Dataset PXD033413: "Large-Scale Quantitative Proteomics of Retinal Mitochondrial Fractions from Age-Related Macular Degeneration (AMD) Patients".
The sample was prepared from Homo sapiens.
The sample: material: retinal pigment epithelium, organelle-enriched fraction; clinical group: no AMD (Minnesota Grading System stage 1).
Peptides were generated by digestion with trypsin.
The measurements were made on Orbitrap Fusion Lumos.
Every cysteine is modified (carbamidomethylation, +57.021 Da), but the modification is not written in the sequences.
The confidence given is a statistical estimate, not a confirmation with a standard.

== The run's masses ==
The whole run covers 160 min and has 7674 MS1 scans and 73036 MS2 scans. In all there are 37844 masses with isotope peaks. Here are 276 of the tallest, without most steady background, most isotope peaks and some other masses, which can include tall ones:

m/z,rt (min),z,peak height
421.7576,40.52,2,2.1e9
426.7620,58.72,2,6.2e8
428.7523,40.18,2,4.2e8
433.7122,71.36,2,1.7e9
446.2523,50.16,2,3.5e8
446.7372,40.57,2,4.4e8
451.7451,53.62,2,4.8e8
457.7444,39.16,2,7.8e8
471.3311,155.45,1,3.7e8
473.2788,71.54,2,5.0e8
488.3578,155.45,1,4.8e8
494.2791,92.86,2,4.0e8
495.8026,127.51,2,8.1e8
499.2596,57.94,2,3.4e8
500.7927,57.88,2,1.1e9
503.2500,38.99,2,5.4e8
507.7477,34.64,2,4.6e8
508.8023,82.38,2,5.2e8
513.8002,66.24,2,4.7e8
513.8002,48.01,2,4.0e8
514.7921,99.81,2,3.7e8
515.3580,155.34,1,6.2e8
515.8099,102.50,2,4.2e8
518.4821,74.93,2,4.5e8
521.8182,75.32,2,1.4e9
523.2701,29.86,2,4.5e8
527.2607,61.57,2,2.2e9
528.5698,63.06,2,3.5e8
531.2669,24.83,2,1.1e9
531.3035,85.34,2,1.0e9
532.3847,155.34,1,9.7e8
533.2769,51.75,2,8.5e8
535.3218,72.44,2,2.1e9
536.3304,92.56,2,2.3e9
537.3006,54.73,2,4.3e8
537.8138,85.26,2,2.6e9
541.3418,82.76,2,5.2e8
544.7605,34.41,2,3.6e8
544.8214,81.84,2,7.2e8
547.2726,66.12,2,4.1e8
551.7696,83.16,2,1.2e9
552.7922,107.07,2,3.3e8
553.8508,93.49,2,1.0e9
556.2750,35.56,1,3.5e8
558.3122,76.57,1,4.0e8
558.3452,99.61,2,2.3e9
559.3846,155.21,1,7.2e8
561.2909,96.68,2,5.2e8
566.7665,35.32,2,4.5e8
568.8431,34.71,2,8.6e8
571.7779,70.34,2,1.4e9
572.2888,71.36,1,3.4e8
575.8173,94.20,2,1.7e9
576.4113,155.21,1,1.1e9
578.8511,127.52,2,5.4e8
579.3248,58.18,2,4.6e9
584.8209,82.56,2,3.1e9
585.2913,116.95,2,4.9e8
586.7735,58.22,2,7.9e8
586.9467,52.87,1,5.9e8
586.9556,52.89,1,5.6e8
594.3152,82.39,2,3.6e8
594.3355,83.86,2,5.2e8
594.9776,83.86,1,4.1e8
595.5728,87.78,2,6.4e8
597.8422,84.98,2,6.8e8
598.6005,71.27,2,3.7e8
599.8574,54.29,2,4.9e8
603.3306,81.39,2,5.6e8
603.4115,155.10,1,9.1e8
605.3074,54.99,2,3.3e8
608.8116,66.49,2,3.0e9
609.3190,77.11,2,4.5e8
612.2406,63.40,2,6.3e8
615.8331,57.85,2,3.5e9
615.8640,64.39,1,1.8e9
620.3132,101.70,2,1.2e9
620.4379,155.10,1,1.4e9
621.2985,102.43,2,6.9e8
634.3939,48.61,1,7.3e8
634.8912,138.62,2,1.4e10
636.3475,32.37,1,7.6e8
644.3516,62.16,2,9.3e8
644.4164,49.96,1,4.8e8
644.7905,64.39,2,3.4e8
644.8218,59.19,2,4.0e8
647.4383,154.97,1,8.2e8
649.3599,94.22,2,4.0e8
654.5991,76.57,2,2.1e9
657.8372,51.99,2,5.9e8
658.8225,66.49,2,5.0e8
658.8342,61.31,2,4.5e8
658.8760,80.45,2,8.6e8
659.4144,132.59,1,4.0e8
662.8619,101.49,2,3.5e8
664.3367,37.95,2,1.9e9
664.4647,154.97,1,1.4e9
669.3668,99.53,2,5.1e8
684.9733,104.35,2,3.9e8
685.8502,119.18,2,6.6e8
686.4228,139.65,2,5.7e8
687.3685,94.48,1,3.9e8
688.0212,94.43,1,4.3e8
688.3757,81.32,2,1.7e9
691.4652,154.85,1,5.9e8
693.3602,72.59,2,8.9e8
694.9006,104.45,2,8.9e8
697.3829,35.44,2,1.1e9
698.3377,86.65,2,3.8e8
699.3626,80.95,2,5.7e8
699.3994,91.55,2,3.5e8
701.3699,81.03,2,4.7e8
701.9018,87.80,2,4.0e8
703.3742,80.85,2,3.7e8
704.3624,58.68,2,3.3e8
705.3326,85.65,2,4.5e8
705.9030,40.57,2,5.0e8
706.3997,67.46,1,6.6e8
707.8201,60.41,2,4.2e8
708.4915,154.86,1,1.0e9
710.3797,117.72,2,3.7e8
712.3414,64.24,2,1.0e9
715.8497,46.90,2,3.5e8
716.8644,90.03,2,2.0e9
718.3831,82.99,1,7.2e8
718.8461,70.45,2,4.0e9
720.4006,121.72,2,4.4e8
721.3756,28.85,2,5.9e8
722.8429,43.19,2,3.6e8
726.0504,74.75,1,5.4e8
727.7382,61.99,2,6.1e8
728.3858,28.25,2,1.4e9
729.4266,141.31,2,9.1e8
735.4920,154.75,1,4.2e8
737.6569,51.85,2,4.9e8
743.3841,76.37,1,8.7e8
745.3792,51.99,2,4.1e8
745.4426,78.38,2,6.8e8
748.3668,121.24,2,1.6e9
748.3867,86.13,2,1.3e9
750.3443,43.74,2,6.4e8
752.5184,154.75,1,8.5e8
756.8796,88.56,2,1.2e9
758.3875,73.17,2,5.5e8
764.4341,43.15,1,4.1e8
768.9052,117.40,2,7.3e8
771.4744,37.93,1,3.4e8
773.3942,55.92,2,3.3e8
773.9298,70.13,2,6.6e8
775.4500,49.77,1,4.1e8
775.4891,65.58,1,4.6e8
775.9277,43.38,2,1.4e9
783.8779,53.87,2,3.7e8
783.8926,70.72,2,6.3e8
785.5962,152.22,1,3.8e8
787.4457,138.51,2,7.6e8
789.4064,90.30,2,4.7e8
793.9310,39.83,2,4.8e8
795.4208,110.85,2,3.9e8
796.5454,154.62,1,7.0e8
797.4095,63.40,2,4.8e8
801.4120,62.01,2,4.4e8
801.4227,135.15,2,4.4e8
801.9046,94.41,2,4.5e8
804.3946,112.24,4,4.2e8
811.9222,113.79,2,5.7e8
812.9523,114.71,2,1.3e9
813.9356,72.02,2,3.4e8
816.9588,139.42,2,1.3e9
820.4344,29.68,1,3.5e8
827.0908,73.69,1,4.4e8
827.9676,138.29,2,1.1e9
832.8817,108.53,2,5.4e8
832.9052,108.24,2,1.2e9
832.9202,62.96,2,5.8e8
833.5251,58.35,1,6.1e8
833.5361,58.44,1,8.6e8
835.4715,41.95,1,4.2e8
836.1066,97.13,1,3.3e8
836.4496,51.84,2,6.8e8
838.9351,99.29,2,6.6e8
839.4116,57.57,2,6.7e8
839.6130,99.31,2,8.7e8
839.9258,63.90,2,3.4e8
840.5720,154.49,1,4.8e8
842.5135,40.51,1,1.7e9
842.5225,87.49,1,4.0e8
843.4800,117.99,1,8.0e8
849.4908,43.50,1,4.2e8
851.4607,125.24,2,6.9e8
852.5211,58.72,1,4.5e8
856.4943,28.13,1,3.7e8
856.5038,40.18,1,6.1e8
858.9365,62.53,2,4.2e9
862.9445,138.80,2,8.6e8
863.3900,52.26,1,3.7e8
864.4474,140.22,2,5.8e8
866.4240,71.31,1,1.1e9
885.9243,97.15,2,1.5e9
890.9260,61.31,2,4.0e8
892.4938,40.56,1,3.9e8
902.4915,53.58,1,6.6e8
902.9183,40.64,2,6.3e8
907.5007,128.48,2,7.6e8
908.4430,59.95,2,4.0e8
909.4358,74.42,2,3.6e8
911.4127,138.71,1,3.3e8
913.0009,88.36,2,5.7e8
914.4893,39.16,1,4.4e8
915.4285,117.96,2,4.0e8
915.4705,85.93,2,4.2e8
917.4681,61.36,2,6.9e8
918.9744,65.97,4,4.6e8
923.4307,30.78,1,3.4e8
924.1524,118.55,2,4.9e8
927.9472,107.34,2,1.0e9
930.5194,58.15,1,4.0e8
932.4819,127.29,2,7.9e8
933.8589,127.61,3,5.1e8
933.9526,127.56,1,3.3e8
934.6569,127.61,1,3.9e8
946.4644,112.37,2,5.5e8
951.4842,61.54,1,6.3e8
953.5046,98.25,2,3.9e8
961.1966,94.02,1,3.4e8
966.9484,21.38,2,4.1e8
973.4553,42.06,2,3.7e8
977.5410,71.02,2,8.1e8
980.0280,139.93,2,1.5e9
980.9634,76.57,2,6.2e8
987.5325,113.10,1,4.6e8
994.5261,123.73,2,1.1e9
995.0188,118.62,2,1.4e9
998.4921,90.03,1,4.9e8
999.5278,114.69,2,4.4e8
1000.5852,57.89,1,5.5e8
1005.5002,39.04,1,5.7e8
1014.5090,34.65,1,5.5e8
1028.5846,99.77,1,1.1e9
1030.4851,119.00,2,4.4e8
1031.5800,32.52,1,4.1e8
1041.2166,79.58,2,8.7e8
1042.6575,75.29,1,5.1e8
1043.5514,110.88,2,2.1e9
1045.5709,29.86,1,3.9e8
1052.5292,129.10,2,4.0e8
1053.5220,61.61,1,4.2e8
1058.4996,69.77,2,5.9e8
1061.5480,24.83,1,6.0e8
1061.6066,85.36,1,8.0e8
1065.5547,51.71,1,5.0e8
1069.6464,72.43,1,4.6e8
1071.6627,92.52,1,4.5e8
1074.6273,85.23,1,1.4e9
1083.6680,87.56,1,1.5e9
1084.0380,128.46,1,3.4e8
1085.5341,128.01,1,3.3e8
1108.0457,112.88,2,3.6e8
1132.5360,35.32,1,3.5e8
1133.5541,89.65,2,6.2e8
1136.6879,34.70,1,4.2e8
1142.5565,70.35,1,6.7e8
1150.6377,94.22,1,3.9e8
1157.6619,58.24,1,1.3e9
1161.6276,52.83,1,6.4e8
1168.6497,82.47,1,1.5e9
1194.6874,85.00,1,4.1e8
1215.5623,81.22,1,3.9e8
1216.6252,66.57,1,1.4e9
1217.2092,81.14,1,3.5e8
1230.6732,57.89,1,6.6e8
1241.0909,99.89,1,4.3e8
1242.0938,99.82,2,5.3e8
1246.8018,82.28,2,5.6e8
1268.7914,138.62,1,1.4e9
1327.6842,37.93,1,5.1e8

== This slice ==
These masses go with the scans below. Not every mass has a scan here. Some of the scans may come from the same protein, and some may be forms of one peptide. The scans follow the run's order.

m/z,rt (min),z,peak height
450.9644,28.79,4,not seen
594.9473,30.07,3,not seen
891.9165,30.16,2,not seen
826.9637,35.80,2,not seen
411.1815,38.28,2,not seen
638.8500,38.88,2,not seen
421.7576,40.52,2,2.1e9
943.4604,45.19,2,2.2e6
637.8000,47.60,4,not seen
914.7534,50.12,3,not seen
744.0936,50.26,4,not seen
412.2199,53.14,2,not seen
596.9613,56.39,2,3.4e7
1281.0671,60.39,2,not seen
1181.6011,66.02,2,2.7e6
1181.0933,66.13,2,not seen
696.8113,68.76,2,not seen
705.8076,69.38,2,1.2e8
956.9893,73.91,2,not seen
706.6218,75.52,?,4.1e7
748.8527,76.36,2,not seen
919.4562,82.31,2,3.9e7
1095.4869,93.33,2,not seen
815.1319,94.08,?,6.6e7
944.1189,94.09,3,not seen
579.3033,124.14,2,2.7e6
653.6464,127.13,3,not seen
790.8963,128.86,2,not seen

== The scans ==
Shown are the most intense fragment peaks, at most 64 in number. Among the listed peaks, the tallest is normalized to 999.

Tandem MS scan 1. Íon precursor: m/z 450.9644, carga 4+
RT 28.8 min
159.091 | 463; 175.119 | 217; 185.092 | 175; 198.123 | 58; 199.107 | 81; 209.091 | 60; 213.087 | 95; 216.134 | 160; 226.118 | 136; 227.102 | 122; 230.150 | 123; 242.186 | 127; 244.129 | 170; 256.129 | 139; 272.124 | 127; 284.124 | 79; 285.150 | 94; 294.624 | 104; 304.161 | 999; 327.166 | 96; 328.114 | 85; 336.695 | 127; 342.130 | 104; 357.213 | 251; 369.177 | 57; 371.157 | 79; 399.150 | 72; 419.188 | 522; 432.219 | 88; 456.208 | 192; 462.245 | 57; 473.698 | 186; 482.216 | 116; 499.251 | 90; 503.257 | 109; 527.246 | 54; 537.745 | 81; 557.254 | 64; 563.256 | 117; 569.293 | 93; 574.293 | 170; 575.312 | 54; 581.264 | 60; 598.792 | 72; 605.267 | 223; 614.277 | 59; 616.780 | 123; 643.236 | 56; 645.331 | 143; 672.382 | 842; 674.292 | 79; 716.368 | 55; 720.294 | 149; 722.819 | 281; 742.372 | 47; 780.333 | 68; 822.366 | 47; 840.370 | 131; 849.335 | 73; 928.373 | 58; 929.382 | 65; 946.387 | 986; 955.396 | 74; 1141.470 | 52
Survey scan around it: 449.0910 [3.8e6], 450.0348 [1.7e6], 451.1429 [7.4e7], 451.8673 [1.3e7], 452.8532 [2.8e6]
Sequences that fit:
#1 IKDPDASKPEDWDER - confident
Matched peaks: 159.091 immonium W; 175.119 y1; 185.092 DP-CO internal; 198.123 SK-H2O internal; 199.107 PE-CO internal; 209.091 PE-H2O internal; 213.087 DP internal; 216.134 SK internal; 227.102 PE internal; 242.186 b2; 244.129 KD internal; 284.124 PDA internal; 285.150 b5(2+); 294.624 y4-NH3(2+); 304.161 y2; 328.114 DPD internal; 342.130 PED internal; 357.213 b3; 371.157 PDAS internal; 399.150 DPDA internal; 419.188 y3; 456.208 KDPD internal; 473.698 y7(2+); 482.216 y12(3+); 499.251 PDASK internal; 537.745 y8(2+); 563.256 y14(3+); 569.293 b5; 581.264 y9(2+); 598.792 b11(2+); 605.267 y4; 616.780 y10(2+); 643.236 PEDWD internal; 674.292 y11(2+); 720.294 y5; 722.819 y12(2+); 780.333 y13(2+); 849.335 y6; 928.373 y7-H2O; 929.382 y7-H2O 13C; 946.387 y7

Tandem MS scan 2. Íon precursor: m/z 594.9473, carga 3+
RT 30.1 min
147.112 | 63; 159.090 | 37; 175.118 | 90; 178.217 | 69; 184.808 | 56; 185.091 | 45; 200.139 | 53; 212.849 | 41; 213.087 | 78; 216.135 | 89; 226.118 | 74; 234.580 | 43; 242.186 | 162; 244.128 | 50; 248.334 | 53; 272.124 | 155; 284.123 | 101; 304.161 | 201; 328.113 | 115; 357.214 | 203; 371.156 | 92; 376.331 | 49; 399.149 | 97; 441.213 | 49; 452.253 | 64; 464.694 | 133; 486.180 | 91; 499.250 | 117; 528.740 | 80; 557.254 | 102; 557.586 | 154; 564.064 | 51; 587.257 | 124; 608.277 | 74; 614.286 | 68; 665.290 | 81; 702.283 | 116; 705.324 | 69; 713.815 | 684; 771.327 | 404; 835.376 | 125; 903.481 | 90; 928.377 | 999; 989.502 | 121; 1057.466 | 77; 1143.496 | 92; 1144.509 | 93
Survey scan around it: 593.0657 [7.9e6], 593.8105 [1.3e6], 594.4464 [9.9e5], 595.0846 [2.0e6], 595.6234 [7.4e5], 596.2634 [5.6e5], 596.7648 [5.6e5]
Relative to scan 1, the neutral mass is about 18.01 Da lighter. The peaks in common include scan 1's b2, b3, y1 and y2. Moved by the same mass, divided by the ion's charge: scan 1's y4 to 587.257, y5 to 702.283, y7 to 928.377, y7(2+) to 464.694, y8(2+) to 528.740.
Sequences that fit:
#1 IKDPDASKPEDWD[Dehydrated]ER - probable
Matched peaks: 159.090 immonium W; 175.118 y1; 185.091 DP-CO internal; 213.087 DP internal; 216.135 SK internal; 242.186 b2; 244.128 KD internal; 284.123 PDA internal; 304.161 y2; 328.113 DPD internal; 357.214 b3; 371.156 PDAS internal; 399.149 DPDA internal; 464.694 y7(2+); 499.250 PDASK internal; 528.740 y8(2+); 557.254 y14(3+); 557.586 y14(3+) 13C; 587.257 y4; 665.290 y11(2+); 702.283 y5; 713.815 y12(2+); 771.327 y13(2+); 835.376 y14(2+); 928.377 y7; 1143.496 y9; 1144.509 y9 13C

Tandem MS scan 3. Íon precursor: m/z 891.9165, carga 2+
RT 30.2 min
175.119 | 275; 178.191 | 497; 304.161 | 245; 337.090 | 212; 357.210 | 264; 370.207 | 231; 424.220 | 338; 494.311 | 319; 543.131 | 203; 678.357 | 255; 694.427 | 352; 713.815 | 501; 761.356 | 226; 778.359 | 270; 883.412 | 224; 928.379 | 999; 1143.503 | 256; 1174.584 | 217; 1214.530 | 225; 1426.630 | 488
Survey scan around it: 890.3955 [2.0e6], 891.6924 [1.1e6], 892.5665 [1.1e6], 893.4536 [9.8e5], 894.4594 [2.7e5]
Sequences that fit:
#1 IKDPDASKPED[Dehydrated]WDER - unlikely
#2 IKDPDASKPEDWD[Dehydrated]ER - unlikely
Matched peaks (best match): 175.119 y1; 304.161 y2; 357.210 b3; 713.815 y12(2+); 883.412 p-NH3(2+); 928.379 y7; 1143.503 y9; 1214.530 y10; 1426.630 y12

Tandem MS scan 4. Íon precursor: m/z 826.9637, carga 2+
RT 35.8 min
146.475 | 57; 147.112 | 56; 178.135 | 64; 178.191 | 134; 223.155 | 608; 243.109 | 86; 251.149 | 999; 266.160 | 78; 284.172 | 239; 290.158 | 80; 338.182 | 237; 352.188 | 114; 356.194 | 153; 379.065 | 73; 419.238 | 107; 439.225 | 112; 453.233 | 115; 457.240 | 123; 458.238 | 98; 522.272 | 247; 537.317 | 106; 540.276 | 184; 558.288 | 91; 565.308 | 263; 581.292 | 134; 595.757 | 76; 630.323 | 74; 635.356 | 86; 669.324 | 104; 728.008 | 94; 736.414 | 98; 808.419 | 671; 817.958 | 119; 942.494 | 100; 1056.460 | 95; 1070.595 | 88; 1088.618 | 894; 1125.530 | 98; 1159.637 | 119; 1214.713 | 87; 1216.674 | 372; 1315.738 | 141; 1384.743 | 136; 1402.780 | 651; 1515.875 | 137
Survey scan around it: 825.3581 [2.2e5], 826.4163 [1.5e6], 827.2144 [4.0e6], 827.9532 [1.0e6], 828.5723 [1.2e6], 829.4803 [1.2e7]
Sequences that fit:
#1 HLSVGAPGVVTITHHK - confident
Matched peaks: 147.112 y1; 223.155 a2; 251.149 b2; 266.160 y2-H2O; 284.172 y2; 338.182 b3; 419.238 b4-H2O; 522.272 y4; 537.317 a6; 565.308 b6; 635.356 y5; 736.414 y6; 817.958 p-H2O(2+); 1070.595 y10-H2O; 1088.618 y10; 1159.637 y11; 1214.713 b13-H2O; 1216.674 y12; 1315.738 y13; 1384.743 y14-H2O; 1402.780 y14; 1515.875 y15

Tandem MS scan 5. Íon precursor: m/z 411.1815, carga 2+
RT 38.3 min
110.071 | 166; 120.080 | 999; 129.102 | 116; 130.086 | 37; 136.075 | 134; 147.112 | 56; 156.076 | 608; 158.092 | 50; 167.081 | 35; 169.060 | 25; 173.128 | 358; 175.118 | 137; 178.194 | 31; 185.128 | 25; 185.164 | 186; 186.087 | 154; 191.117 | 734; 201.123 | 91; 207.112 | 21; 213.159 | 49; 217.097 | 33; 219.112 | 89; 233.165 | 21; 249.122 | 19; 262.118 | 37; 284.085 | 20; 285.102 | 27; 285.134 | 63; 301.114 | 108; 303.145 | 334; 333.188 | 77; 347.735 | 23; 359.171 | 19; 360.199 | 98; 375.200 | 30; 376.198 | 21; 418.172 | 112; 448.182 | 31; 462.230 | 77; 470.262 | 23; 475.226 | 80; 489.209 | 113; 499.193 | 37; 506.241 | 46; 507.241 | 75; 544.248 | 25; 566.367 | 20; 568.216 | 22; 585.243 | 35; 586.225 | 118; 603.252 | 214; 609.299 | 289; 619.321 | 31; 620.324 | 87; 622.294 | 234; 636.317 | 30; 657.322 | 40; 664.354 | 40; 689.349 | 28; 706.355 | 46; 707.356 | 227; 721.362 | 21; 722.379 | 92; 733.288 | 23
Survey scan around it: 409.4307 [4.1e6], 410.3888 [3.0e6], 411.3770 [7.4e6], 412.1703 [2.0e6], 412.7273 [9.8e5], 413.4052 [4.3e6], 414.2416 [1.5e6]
Sequences that fit:
#1 AFNADFH - confident
Matched peaks: 110.071 immonium H; 120.080 immonium F; 156.076 y1; 158.092 NA-CO internal; 186.087 NA internal; 191.117 a2; 219.112 b2; 262.118 FN internal; 285.134 y2-H2O; 301.114 NAD internal; 303.145 y2; 418.172 y3; 448.182 FNAD internal; 489.209 y4; 585.243 y5-H2O; 586.225 y5-NH3; 603.252 y5; 733.288 y6-NH3
Likely co-fragmented peptide: ISIMAER [z=2] - 175.118 y1; 201.123 b2; 375.200 y3; 506.241 y4; 619.321 y5; 706.355 y6

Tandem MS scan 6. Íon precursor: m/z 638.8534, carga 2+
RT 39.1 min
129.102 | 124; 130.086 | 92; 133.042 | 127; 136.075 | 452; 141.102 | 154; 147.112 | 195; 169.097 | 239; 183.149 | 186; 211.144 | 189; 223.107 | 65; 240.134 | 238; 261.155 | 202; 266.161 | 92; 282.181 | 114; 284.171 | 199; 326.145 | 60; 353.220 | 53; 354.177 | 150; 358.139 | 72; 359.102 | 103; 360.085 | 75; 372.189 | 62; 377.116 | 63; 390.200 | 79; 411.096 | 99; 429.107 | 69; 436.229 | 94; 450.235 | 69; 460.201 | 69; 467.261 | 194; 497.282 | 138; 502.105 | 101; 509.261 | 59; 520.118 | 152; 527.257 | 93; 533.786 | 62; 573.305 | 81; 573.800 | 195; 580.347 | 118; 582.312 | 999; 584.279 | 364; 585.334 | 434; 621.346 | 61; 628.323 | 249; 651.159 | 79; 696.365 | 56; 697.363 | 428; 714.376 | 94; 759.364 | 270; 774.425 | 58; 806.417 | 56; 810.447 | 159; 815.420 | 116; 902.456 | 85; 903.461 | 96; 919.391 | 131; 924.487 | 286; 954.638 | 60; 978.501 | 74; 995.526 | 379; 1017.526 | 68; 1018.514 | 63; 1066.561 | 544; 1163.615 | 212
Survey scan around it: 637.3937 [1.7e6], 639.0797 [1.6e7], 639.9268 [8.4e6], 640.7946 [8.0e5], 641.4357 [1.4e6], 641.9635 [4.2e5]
Sequences that fit:
#1 IPAANILGHENK - confident
Matched peaks: 129.102 y1-H2O; 130.086 y1-NH3; 141.102 PA-CO internal; 147.112 y1; 169.097 PA internal; 183.149 a2; 211.144 b2; 240.134 PAA internal; 261.155 y2; 282.181 b3; 353.220 b4; 354.177 PAAN internal; 372.189 y3-H2O; 390.200 y3; 450.235 b5-NH3; 467.261 b5; 527.257 y4; 533.786 y10(2+); 573.305 y11-H2O(2+); 573.800 y11-NH3(2+); 580.347 b6; 582.312 y11(2+); 584.279 y5; 697.363 y6; 810.447 y7; 924.487 y8; 978.501 y9-NH3; 995.526 y9; 1066.561 y10; 1163.615 y11

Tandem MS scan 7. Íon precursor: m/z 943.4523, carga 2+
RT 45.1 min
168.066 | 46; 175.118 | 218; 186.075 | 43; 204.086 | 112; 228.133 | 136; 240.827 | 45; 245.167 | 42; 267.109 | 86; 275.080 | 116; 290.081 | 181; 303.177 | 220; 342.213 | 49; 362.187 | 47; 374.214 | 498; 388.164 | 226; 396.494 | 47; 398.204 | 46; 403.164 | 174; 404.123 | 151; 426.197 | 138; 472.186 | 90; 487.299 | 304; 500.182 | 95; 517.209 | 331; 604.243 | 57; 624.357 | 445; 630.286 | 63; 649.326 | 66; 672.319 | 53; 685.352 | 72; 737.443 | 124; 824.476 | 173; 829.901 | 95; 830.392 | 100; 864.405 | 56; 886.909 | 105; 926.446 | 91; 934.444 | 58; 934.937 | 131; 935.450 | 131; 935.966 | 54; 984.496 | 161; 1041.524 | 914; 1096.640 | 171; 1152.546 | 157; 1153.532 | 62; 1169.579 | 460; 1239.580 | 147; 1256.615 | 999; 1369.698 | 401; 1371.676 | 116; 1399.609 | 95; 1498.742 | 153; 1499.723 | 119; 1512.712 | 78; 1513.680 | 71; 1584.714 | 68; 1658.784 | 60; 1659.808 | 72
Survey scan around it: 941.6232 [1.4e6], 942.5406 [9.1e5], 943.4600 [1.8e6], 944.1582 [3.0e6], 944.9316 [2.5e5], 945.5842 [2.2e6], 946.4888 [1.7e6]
Sequences that fit:
#1 INCELSQGCSLHLAQR - confident
Matched peaks: 175.118 y1; 228.133 b2; 275.080 NC internal; 290.081 CE internal; 303.177 y2; 374.214 y3; 388.164 b3; 403.164 CEL internal; 404.123 NCE internal; 487.299 y4; 500.182 b4-NH3; 517.209 b4; 624.357 y5; 630.286 b5; 685.352 y12(2+); 737.443 y6; 824.476 y7; 829.901 y14(2+); 886.909 y15(2+); 934.444 p-H2O(2+); 934.937 p-NH3(2+); 984.496 y8; 1041.524 y9; 1152.546 y10-NH3; 1169.579 y10; 1239.580 y11-NH3; 1256.615 y11; 1369.698 y12; 1399.609 b12; 1498.742 y13; 1512.712 b13; 1658.784 y14

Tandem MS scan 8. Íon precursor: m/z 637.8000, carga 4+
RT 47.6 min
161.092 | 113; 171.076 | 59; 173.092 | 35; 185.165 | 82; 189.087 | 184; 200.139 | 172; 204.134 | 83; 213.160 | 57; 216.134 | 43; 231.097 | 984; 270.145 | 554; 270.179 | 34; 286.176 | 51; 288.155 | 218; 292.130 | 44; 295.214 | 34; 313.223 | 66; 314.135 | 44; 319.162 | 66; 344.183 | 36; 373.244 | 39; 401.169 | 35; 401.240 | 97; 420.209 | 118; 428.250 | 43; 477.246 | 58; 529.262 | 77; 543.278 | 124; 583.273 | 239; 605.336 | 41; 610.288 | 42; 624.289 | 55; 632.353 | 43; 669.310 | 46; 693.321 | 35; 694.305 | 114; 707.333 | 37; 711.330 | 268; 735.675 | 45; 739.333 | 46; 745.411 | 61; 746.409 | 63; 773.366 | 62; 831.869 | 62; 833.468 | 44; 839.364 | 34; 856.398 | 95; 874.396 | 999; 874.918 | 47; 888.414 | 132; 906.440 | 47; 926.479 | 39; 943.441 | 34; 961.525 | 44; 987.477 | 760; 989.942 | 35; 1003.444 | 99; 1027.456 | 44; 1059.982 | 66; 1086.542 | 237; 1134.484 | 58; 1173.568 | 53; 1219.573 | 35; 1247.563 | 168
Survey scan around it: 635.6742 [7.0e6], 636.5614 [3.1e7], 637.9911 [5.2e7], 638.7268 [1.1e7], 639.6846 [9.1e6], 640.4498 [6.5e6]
Sequences that fit:
#1 AKIDDPTDSKPEDWDKPEHIPD - confident
Matched peaks: 200.139 b2; 231.097 y2; 295.214 b3-H2O; 313.223 b3; 314.135 DPT internal; 344.183 y3; 401.169 PTDS internal; 428.250 b4; 477.246 PEHI internal; 529.262 PTDSK internal; 543.278 b5; 610.288 y5; 669.310 y17(3+); 707.333 y6; 735.675 b19(3+); 739.333 y12(2+); 773.366 b20(3+); 856.398 b8; 943.441 b9

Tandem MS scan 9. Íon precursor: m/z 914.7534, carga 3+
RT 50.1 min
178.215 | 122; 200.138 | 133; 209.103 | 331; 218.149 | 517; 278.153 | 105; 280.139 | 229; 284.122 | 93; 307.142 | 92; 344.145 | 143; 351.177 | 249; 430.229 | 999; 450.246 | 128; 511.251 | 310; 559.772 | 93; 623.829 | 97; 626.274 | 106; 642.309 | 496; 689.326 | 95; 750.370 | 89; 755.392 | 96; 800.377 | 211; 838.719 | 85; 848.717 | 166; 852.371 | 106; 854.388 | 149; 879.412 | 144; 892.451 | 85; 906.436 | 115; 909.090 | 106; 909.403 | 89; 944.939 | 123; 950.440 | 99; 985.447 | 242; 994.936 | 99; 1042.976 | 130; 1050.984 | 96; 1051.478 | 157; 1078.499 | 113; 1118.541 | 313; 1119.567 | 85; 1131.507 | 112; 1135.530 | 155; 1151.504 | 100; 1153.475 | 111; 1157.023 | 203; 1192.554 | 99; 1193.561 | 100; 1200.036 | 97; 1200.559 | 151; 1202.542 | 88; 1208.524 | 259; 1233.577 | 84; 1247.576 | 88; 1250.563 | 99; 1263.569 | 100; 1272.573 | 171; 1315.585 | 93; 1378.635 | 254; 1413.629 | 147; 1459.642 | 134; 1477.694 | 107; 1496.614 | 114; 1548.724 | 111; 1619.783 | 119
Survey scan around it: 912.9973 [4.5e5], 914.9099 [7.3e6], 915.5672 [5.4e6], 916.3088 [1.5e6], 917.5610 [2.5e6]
Sequences that fit:
#1 IDDPTD[Dehydrated]SKPEDWDKPEHIPDPDAK - unlikely
#2 IDDPT[Dehydrated]DSKPEDWDKPEHIPDPDAK - unlikely
#3 IDDPTDS[Dehydrated]KPEDWDKPEHIPDPDAK - unlikely
Matched peaks (best match): 200.138 y2-H2O; 218.149 y2; 284.122 PDA internal; 344.145 b3; 430.229 y4; 511.251 y9(2+); 559.772 y10(2+); 623.829 y11(2+); 642.309 y6; 689.326 PEHIPD internal; 755.392 y7; 800.377 y21(3+); 838.719 y22(3+); 854.388 b8; 892.451 y8; 944.939 y16(2+); 1050.984 b18(2+); 1051.478 b18(2+) 13C; 1118.541 y10; 1157.023 b20(2+); 1496.614 b13

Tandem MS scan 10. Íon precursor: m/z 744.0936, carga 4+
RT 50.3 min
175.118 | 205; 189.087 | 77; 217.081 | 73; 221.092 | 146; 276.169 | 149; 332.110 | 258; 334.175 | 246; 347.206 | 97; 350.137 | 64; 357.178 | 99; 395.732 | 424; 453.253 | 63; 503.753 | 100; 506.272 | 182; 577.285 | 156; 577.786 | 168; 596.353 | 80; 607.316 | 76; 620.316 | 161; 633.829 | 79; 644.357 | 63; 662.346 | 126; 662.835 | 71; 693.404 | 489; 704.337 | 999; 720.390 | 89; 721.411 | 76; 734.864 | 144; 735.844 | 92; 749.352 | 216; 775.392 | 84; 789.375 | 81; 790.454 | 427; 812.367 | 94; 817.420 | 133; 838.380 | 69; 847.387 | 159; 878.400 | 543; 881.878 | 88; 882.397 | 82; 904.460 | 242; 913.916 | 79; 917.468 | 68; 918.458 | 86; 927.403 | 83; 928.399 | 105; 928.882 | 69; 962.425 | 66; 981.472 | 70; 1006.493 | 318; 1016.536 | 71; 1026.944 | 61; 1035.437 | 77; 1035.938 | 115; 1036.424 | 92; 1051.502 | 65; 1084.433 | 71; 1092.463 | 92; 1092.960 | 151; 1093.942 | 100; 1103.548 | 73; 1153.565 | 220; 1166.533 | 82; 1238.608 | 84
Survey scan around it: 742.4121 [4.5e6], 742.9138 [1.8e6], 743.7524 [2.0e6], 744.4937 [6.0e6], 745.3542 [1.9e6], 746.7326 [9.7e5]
Sequences that fit:
#1 LENIHLAGQMMHCSACSENPPAGIAHK - probable
Matched peaks: 347.206 y7(2+); 357.178 b3; 395.732 y8(2+); 596.353 y6; 607.316 b5; 693.404 y7; 790.454 y8; 838.380 b15-H2O(2+); 847.387 b15(2+); 927.403 b16(2+); 1035.437 b18(2+); 1035.938 b18(2+) 13C; 1092.463 b19(2+); 1092.960 b19(2+) 13C; 1103.548 y11-NH3; 1238.608 b11
Likely co-fragmented peptide: YGLFKEENPYAR [z=2] - 175.118 y1; 221.092 b2; 334.175 b3; 506.272 y4; 620.316 y5; 878.400 y7; 981.472 b8; 1006.493 y8; 1153.565 y9

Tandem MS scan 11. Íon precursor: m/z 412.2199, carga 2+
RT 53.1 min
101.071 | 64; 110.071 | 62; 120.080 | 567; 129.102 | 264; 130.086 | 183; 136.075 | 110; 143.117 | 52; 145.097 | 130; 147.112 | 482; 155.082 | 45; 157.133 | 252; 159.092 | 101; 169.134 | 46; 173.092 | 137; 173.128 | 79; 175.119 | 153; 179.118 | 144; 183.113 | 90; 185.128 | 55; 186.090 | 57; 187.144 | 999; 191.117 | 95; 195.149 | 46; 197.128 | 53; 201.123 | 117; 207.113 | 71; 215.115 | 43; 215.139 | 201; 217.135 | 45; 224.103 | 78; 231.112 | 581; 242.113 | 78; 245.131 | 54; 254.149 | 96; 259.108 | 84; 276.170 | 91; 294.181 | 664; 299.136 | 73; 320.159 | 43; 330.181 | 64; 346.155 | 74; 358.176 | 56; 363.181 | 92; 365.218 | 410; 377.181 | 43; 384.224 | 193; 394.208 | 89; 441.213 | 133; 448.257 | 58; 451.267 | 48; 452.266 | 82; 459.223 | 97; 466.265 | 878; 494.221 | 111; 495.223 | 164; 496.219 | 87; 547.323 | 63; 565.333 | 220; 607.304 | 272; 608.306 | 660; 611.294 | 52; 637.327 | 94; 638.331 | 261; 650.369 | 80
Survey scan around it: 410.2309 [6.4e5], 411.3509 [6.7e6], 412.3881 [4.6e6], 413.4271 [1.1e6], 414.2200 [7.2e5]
Sequences that fit: no confident match

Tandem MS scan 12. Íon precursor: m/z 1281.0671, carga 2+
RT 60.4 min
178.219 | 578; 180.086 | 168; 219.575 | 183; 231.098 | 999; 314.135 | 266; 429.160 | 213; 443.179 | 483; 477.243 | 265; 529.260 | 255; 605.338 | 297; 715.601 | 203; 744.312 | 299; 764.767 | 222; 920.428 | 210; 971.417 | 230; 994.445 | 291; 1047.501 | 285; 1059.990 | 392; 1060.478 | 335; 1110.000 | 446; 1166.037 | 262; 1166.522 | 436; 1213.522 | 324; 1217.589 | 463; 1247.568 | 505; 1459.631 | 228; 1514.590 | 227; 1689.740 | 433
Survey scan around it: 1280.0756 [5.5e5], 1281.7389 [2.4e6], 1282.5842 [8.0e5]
Sequences that fit:
#1 IDDPTDSKPEDWDKPEHIPDPD - probable
Matched peaks: 231.098 y2; 314.135 DPT internal; 429.160 DDPT internal; 443.179 y4; 477.243 PEHI internal; 529.260 PTDSK internal; 744.312 b7; 994.445 b17-H2O(2+); 1047.501 y9; 1059.990 b18(2+); 1166.037 b20(2+); 1213.522 b11; 1689.740 y14

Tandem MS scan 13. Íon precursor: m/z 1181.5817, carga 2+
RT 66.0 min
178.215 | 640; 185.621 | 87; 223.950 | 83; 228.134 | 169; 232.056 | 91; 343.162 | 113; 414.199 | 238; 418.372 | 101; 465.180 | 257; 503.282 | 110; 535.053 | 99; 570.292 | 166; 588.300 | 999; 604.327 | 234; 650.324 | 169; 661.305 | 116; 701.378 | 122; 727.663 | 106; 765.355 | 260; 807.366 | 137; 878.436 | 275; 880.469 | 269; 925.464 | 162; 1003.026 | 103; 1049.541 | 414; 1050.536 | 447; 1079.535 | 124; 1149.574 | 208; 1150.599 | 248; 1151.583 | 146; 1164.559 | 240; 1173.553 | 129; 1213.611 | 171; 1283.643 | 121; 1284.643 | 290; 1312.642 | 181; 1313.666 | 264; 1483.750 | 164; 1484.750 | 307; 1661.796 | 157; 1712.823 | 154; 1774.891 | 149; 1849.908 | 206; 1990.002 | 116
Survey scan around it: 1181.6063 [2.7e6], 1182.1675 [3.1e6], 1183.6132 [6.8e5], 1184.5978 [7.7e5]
Sequences that fit:
#1 NLDAVHDITVAYPHN[Deamidated]IPQSEK - probable
Matched peaks: 228.134 b2; 343.162 b3; 414.199 b4; 570.292 y5-H2O; 588.300 y5; 650.324 b6; 701.378 y6; 765.355 b7; 878.436 b8; 925.464 y16(2+); 1050.536 y9; 1149.574 b11; 1284.643 y11; 1312.642 b12; 1484.750 y13; 1661.796 b15; 1712.823 y15; 1774.891 b16; 1849.908 y16

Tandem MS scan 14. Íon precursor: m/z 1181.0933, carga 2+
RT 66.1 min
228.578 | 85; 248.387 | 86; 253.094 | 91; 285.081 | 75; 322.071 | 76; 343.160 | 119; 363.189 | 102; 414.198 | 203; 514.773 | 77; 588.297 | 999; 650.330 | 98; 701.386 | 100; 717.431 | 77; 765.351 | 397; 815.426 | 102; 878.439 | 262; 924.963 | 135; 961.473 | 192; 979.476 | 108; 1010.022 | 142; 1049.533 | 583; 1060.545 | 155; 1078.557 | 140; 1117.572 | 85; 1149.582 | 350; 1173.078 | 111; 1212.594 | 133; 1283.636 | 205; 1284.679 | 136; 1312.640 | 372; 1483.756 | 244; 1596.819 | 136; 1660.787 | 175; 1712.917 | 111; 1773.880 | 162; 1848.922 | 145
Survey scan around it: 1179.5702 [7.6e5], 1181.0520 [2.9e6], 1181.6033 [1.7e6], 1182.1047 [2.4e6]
Against scan 13, this peptide measures about 0.98 Da lighter. Shared peaks include that scan's b4, b6, b7, b8, b11, b12, y5 and y6. Moved by the same mass, divided by the ion's charge: scan 13's b15 to 1660.787, b16 to 1773.880, y13 to 1483.756, y16 to 1848.922, y16(2+) to 924.963.
Sequences that fit:
#1 NLDAVHDITVAYPHNIPQSEK - confident
Matched peaks: 253.094 HD internal; 343.160 b3; 363.189 y3; 414.198 b4; 588.297 y5; 650.330 b6; 701.386 y6; 765.351 b7; 815.426 y7; 878.439 b8; 924.963 y16(2+); 961.473 b9-H2O; 979.476 b9; 1010.022 y18(2+); 1049.533 y9; 1060.545 b10-H2O; 1078.557 b10; 1149.582 b11; 1212.594 y10; 1283.636 y11; 1312.640 b12; 1483.756 y13; 1596.819 y14; 1660.787 b15; 1773.880 b16; 1848.922 y16

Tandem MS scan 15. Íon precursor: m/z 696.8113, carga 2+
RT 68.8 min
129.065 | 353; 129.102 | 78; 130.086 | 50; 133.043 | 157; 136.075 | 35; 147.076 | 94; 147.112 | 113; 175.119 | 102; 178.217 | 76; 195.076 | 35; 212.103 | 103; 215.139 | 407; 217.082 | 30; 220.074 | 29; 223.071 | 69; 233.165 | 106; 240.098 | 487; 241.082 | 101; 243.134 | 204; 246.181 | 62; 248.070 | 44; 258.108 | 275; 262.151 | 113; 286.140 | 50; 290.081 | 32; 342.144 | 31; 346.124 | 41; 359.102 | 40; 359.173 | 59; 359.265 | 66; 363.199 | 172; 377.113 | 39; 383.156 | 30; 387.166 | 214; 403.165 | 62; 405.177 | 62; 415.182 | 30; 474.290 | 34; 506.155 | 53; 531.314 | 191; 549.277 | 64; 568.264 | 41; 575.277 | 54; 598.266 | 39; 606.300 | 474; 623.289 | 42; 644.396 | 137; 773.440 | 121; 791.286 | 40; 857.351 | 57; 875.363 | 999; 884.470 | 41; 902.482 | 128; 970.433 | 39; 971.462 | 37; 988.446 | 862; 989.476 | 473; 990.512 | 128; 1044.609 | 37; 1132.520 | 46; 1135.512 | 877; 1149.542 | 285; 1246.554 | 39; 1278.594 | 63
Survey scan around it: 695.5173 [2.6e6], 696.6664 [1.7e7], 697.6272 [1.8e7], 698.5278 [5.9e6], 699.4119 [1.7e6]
Sequences that fit:
#1 EQFLDGD[Dehydrated]GWTSR - possible
#2 EQFLD[Dehydrated]GDGWTSR - possible
Matched peaks (best match): 175.119 y1; 240.098 b2-H2O; 241.082 b2-NH3; 258.108 b2; 262.151 y2; 286.140 LDG internal; 363.199 y3; 383.156 LDGD[Dehydrated] internal; 387.166 b3-H2O; 405.177 b3; 549.277 y4; 568.264 y10(2+); 606.300 y5; 623.289 y11-H2O(2+); 857.351 y8-H2O; 875.363 y8; 970.433 y9-H2O; 988.446 y9; 1135.512 y10; 1246.554 y11-NH3

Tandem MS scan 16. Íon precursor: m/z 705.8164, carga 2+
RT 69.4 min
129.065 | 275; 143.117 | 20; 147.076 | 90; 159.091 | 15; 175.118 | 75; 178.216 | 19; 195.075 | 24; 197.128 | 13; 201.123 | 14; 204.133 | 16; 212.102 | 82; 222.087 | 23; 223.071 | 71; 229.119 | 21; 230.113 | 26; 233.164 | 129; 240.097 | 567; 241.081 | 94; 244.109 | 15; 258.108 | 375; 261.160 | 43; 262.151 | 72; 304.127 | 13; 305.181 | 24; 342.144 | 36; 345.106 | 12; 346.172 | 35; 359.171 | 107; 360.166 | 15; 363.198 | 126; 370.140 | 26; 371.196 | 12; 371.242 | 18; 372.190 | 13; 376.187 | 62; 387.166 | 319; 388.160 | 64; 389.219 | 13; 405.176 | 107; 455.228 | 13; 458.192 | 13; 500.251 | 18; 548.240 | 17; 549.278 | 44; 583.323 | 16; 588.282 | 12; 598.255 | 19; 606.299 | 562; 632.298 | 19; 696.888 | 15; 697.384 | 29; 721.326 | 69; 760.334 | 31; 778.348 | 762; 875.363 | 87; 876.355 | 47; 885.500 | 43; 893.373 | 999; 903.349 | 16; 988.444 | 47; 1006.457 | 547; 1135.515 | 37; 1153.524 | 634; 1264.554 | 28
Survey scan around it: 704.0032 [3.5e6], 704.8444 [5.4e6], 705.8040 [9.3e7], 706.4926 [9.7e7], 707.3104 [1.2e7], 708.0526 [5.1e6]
Sequences that fit:
#1 EQFLDGDGWTSR - confident
Matched peaks: 159.091 immonium W; 175.118 y1; 201.123 LD-CO internal; 229.119 LD internal; 230.113 a2; 233.164 FL-CO internal; 240.097 b2-H2O; 241.081 b2-NH3; 244.109 GW internal; 258.108 b2; 261.160 FL internal; 262.151 y2; 345.106 DGDG internal; 346.172 y3-NH3; 363.198 y3; 376.187 FLD internal; 387.166 b3-H2O; 389.219 QFL internal; 405.176 b3; 500.251 b4-H2O; 549.278 y4; 606.299 y5; 721.326 y6; 760.334 y7-H2O; 778.348 y7; 875.363 y8-H2O; 876.355 y8-NH3; 893.373 y8; 988.444 y9-H2O; 1006.457 y9; 1135.515 y10-H2O; 1153.524 y10; 1264.554 y11-NH3

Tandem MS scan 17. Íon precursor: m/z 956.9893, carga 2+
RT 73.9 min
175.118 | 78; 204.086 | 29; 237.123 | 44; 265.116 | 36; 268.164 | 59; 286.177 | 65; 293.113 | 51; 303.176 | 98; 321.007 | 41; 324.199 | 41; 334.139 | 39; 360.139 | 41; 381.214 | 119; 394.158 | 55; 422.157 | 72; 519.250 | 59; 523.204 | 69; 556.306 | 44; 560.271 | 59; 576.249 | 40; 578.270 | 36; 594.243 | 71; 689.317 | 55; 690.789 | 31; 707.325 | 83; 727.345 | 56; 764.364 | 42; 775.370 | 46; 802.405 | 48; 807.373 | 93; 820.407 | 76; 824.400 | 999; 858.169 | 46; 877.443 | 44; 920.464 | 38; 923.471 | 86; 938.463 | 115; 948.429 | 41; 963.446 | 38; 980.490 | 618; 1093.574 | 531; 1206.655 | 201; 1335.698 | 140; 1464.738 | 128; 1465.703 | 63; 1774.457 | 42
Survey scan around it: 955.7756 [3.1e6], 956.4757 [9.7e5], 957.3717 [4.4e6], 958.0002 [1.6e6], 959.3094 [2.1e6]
Sequences that fit:
#1 LATYEEILGVPHASEQR - confident
Matched peaks: 175.118 y1; 237.123 TY-CO internal; 265.116 TY internal; 268.164 b3-H2O; 286.177 b3; 293.113 YE internal; 303.176 y2; 394.158 TYE internal; 422.157 YEE internal; 519.250 y4; 523.204 TYEE internal; 560.271 b5-H2O; 689.317 b6-H2O; 707.325 b6; 727.345 y6; 802.405 b7-H2O; 807.373 y7-NH3; 820.407 b7; 824.400 y7; 923.471 y8; 980.490 y9; 1093.574 y10; 1206.655 y11; 1335.698 y12; 1464.738 y13

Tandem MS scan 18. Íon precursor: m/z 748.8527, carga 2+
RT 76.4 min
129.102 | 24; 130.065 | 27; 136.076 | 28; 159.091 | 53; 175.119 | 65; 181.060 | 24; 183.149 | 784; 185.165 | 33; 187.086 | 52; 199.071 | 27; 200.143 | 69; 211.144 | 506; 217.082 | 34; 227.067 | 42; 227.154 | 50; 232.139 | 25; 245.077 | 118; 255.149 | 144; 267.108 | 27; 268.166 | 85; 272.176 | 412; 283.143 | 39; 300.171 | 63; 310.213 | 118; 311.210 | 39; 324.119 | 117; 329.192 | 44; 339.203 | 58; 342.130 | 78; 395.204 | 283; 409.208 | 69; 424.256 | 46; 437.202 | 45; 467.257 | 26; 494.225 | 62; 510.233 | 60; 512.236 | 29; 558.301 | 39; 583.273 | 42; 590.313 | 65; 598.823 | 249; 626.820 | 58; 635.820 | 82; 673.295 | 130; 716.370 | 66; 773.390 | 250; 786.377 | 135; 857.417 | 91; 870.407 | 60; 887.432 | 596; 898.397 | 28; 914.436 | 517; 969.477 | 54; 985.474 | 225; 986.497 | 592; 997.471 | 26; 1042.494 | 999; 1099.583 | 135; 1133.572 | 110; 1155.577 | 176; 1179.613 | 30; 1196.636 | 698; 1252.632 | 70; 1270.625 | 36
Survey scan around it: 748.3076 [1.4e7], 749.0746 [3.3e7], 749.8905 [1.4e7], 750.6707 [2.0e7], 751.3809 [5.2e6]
Sequences that fit:
#1 EDPIGAGALYDYGR - confident
Matched peaks: 136.076 immonium Y; 175.119 y1; 217.082 a2; 227.067 b2-H2O; 232.139 y2; 245.077 b2; 268.166 PIG internal; 324.119 b3-H2O; 339.203 PIGA internal; 342.130 b3; 395.204 y3; 437.202 b4-H2O; 494.225 b5-H2O; 510.233 y4; 512.236 b5; 583.273 b6; 626.820 y12(2+); 673.295 y5; 786.377 y6; 857.417 y7; 914.436 y8; 969.477 b10-H2O; 985.474 y9; 1042.494 y10; 1155.577 y11; 1252.632 y12
Likely co-fragmented peptide: WIPLVNGGTTQGPR [z=2] - 300.171 b2; 329.192 y3; 558.301 y5; 716.370 y7; 773.390 y8; 887.432 y9; 986.497 y10; 1099.583 y11; 1196.636 y12

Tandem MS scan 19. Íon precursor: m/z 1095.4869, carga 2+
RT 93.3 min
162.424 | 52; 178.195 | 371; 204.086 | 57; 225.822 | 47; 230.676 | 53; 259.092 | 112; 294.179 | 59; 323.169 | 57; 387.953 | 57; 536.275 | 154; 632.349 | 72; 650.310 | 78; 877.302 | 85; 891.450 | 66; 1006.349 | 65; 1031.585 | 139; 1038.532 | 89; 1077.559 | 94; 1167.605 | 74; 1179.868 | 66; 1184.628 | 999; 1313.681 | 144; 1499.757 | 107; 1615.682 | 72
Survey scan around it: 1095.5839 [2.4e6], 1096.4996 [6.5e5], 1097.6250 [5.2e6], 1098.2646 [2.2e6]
Sequences that fit:
#1 EEMDGEWEPPVIQNPEYK - probable
Matched peaks: 259.092 b2; 294.179 PPV internal; 536.275 y4; 650.310 y5; 877.302 b7; 891.450 y7; 1006.349 b8; 1167.605 y10-NH3; 1184.628 y10; 1313.681 y11; 1499.757 y12

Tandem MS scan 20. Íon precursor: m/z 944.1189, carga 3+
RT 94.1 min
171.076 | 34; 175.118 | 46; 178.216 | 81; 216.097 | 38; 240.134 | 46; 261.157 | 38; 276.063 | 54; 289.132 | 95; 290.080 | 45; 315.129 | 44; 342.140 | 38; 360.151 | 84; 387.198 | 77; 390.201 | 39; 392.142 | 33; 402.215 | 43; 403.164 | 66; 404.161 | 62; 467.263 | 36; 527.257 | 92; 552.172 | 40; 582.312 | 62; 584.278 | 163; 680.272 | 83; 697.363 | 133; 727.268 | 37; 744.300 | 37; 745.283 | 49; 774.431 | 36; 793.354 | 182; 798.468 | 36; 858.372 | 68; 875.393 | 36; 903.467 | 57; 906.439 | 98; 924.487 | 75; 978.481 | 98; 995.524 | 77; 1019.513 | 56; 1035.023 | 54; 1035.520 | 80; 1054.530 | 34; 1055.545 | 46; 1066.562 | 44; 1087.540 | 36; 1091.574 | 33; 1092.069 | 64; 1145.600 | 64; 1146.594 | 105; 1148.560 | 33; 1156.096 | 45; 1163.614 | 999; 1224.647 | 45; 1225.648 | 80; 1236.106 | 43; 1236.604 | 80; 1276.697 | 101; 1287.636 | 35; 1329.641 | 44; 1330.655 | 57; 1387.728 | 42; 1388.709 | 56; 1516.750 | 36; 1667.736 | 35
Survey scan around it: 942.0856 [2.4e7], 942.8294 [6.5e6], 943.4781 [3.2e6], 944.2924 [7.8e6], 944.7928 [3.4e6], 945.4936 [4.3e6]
Compared with scan 6, this peptide measures about 1553.64 Da heavier. Shared peaks include that scan's y4, y5, y6, y8, y9, y10, y11 and y11(2+).
Sequences that fit:
#1 GSNTCELIFEDCKIPAANILGHENK - confident
Matched peaks: 216.097 NT internal; 240.134 PAA internal; 261.157 y2; 276.063 DC internal; 289.132 CK internal; 290.080 CE internal; 342.140 b4-H2O; 360.151 b4; 390.201 y3; 392.142 FED internal; 402.215 CKI internal; 403.164 CEL internal; 404.161 DCK internal; 467.263 PAANI internal; 527.257 y4; 552.172 FEDC internal; 582.312 y11(2+); 584.278 y5; 697.363 y6; 744.300 b7-H2O; 745.283 b7-NH3; 858.372 b8-NH3; 875.393 b8; 924.487 y8; 978.481 y17(2+); 995.524 y9; 1035.023 y18(2+); 1035.520 y18(2+) 13C; 1066.562 y10; 1091.574 y19(2+); 1092.069 y19(2+) 13C; 1145.600 y11-H2O; 1146.594 y11-NH3; 1156.096 y20(2+); 1163.614 y11; 1236.106 y21(2+); 1236.604 y21(2+) 13C; 1276.697 y12; 1667.736 b14

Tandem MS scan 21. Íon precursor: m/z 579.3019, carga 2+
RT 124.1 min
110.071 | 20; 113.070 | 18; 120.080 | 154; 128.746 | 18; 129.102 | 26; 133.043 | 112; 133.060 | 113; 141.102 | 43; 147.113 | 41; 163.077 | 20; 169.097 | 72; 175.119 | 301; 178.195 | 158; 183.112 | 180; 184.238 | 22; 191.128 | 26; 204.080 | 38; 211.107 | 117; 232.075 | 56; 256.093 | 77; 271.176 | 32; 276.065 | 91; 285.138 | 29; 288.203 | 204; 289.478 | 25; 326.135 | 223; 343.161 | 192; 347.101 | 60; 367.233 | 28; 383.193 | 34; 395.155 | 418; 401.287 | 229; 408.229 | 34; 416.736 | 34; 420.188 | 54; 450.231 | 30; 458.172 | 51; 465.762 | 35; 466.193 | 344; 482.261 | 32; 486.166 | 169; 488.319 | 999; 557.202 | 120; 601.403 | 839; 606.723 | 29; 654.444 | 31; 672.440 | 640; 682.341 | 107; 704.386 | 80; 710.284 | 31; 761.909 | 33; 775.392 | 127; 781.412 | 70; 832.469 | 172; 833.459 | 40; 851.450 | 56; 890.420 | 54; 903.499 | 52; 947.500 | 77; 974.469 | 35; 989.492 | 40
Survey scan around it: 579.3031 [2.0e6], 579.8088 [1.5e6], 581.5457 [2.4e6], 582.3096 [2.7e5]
Sequences that fit:
#1 [Gln->pyro-Glu]-QVDCALSLIR - confident
Matched peaks: 133.043 immonium C(cam); 175.119 y1; 183.112 a2; 204.080 CA-CO internal; 211.107 b2; 232.075 CA internal; 271.176 y2-NH3; 276.065 DC internal; 288.203 y2; 326.135 b3; 347.101 DCA internal; 401.287 y3; 408.229 y7-NH3(2+); 416.736 y7(2+); 458.172 a4; 486.166 b4; 488.319 y4; 557.202 b5; 601.403 y5; 672.440 y6; 832.469 y7; 947.500 y8

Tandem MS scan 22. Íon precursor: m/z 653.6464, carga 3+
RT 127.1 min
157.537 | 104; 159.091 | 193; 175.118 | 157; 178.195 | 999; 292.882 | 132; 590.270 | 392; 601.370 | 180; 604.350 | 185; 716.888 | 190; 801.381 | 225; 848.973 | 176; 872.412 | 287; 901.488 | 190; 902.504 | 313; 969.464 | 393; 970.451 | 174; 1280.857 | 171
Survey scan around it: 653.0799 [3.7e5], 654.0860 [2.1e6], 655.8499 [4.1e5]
Sequences that fit:
#1 GGTWEFLQAPAFTGYGEK - possible
Matched peaks: 159.091 immonium W; 801.381 y7; 872.412 y8; 969.464 y9

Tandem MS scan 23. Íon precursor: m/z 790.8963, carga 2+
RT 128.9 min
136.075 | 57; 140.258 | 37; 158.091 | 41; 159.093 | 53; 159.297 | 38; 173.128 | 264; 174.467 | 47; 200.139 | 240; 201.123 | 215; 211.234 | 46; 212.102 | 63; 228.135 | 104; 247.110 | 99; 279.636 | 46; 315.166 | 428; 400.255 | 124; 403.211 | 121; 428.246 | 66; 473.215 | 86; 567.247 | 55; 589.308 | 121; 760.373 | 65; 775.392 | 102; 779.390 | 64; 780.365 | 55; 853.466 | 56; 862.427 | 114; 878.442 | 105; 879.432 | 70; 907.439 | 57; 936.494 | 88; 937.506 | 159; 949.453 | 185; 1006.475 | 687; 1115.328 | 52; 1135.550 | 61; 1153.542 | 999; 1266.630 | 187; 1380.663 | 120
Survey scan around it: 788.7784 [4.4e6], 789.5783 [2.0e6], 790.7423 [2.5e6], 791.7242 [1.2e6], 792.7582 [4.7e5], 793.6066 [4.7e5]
Sequences that fit:
#1 LSNLTEGMLRGM[Oxidation]SR - unlikely
#2 LSNLTEGM[Oxidation]LRGMSR - unlikely
Matched peaks (best match): 158.091 y1-NH3; 173.128 a2; 200.139 NL-CO internal; 201.123 b2; 228.135 NL internal; 315.166 b3; 400.255 a4; 428.246 b4; 1135.550 y10-H2O; 1153.542 y10; 1266.630 y11; 1380.663 y12

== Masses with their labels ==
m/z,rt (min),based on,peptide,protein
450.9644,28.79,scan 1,IKDPDASKPEDWDER,CALR
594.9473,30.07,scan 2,IKDPDASKPEDWD[Dehydrated]ER,CALR
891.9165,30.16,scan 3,IKDPDASKPED[Dehydrated]WDER (only a guess),"CALR, if the peptide is right"
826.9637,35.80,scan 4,HLSVGAPGVVTITHHK,OSBPL10
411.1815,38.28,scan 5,AFNADFH,IVD
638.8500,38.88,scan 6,IPAANILGHENK,IVD
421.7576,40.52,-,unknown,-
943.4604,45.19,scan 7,INCELSQGCSLHLAQR,SORL1
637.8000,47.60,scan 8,AKIDDPTDSKPEDWDKPEHIPD,CALR
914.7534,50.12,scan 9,IDDPTD[Dehydrated]SKPEDWDKPEHIPDPDAK (only a guess),"CALR, if the peptide is right"
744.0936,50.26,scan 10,LENIHLAGQMMHCSACSENPPAGIAHK,NBAS
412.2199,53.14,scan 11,unknown,-
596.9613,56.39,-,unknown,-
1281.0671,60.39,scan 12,IDDPTDSKPEDWDKPEHIPDPD,CALR
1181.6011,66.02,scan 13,NLDAVHDITVAYPHN[Deamidated]IPQSEK,LCLAT1
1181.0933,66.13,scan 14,NLDAVHDITVAYPHNIPQSEK,LCLAT1
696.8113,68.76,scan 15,EQFLDGD[Dehydrated]GWTSR (site uncertain),CALR
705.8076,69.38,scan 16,EQFLDGDGWTSR,CALR
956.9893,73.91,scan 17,LATYEEILGVPHASEQR,NBAS
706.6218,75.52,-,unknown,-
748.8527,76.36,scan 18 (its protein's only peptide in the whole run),EDPIGAGALYDYGR,MT-ND6 (rests on one peptide)
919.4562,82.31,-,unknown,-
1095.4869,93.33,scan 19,EEMDGEWEPPVIQNPEYK,CALR
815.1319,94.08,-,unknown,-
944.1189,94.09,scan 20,GSNTCELIFEDCKIPAANILGHENK,IVD
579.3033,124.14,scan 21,[Gln->pyro-Glu]-QVDCALSLIR,NBAS
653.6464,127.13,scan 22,GGTWEFLQAPAFTGYGEK (uncertain),"SORL1, if the peptide is right"
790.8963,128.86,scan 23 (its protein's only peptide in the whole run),LSNLTEGMLRGM[Oxidation]SR (only a guess),"ELFN2, if the peptide is right (rests on one peptide)"

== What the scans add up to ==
- Scans 1, 2, 8, 12, 15, 16 and 19: 5 peptides of Calreticulin (CALR, P27797). These scans cover residues 25-36, 208-246 and 255-272 of its 417 residues. Scans 3 and 9 may belong here too.
- Scans 5, 6 and 20: 3 peptides of Isovaleryl-CoA dehydrogenase, mitochondrial (IVD, P26440). These scans cover residues 250-274 and 420-426 of its 426 residues.
- Scans 10, 17 and 21: 3 peptides of NBAS subunit of NRZ tethering complex (NBAS, A2RRP1). These scans cover residues 695-711, 859-868 and 1132-1158 of its 2371 residues.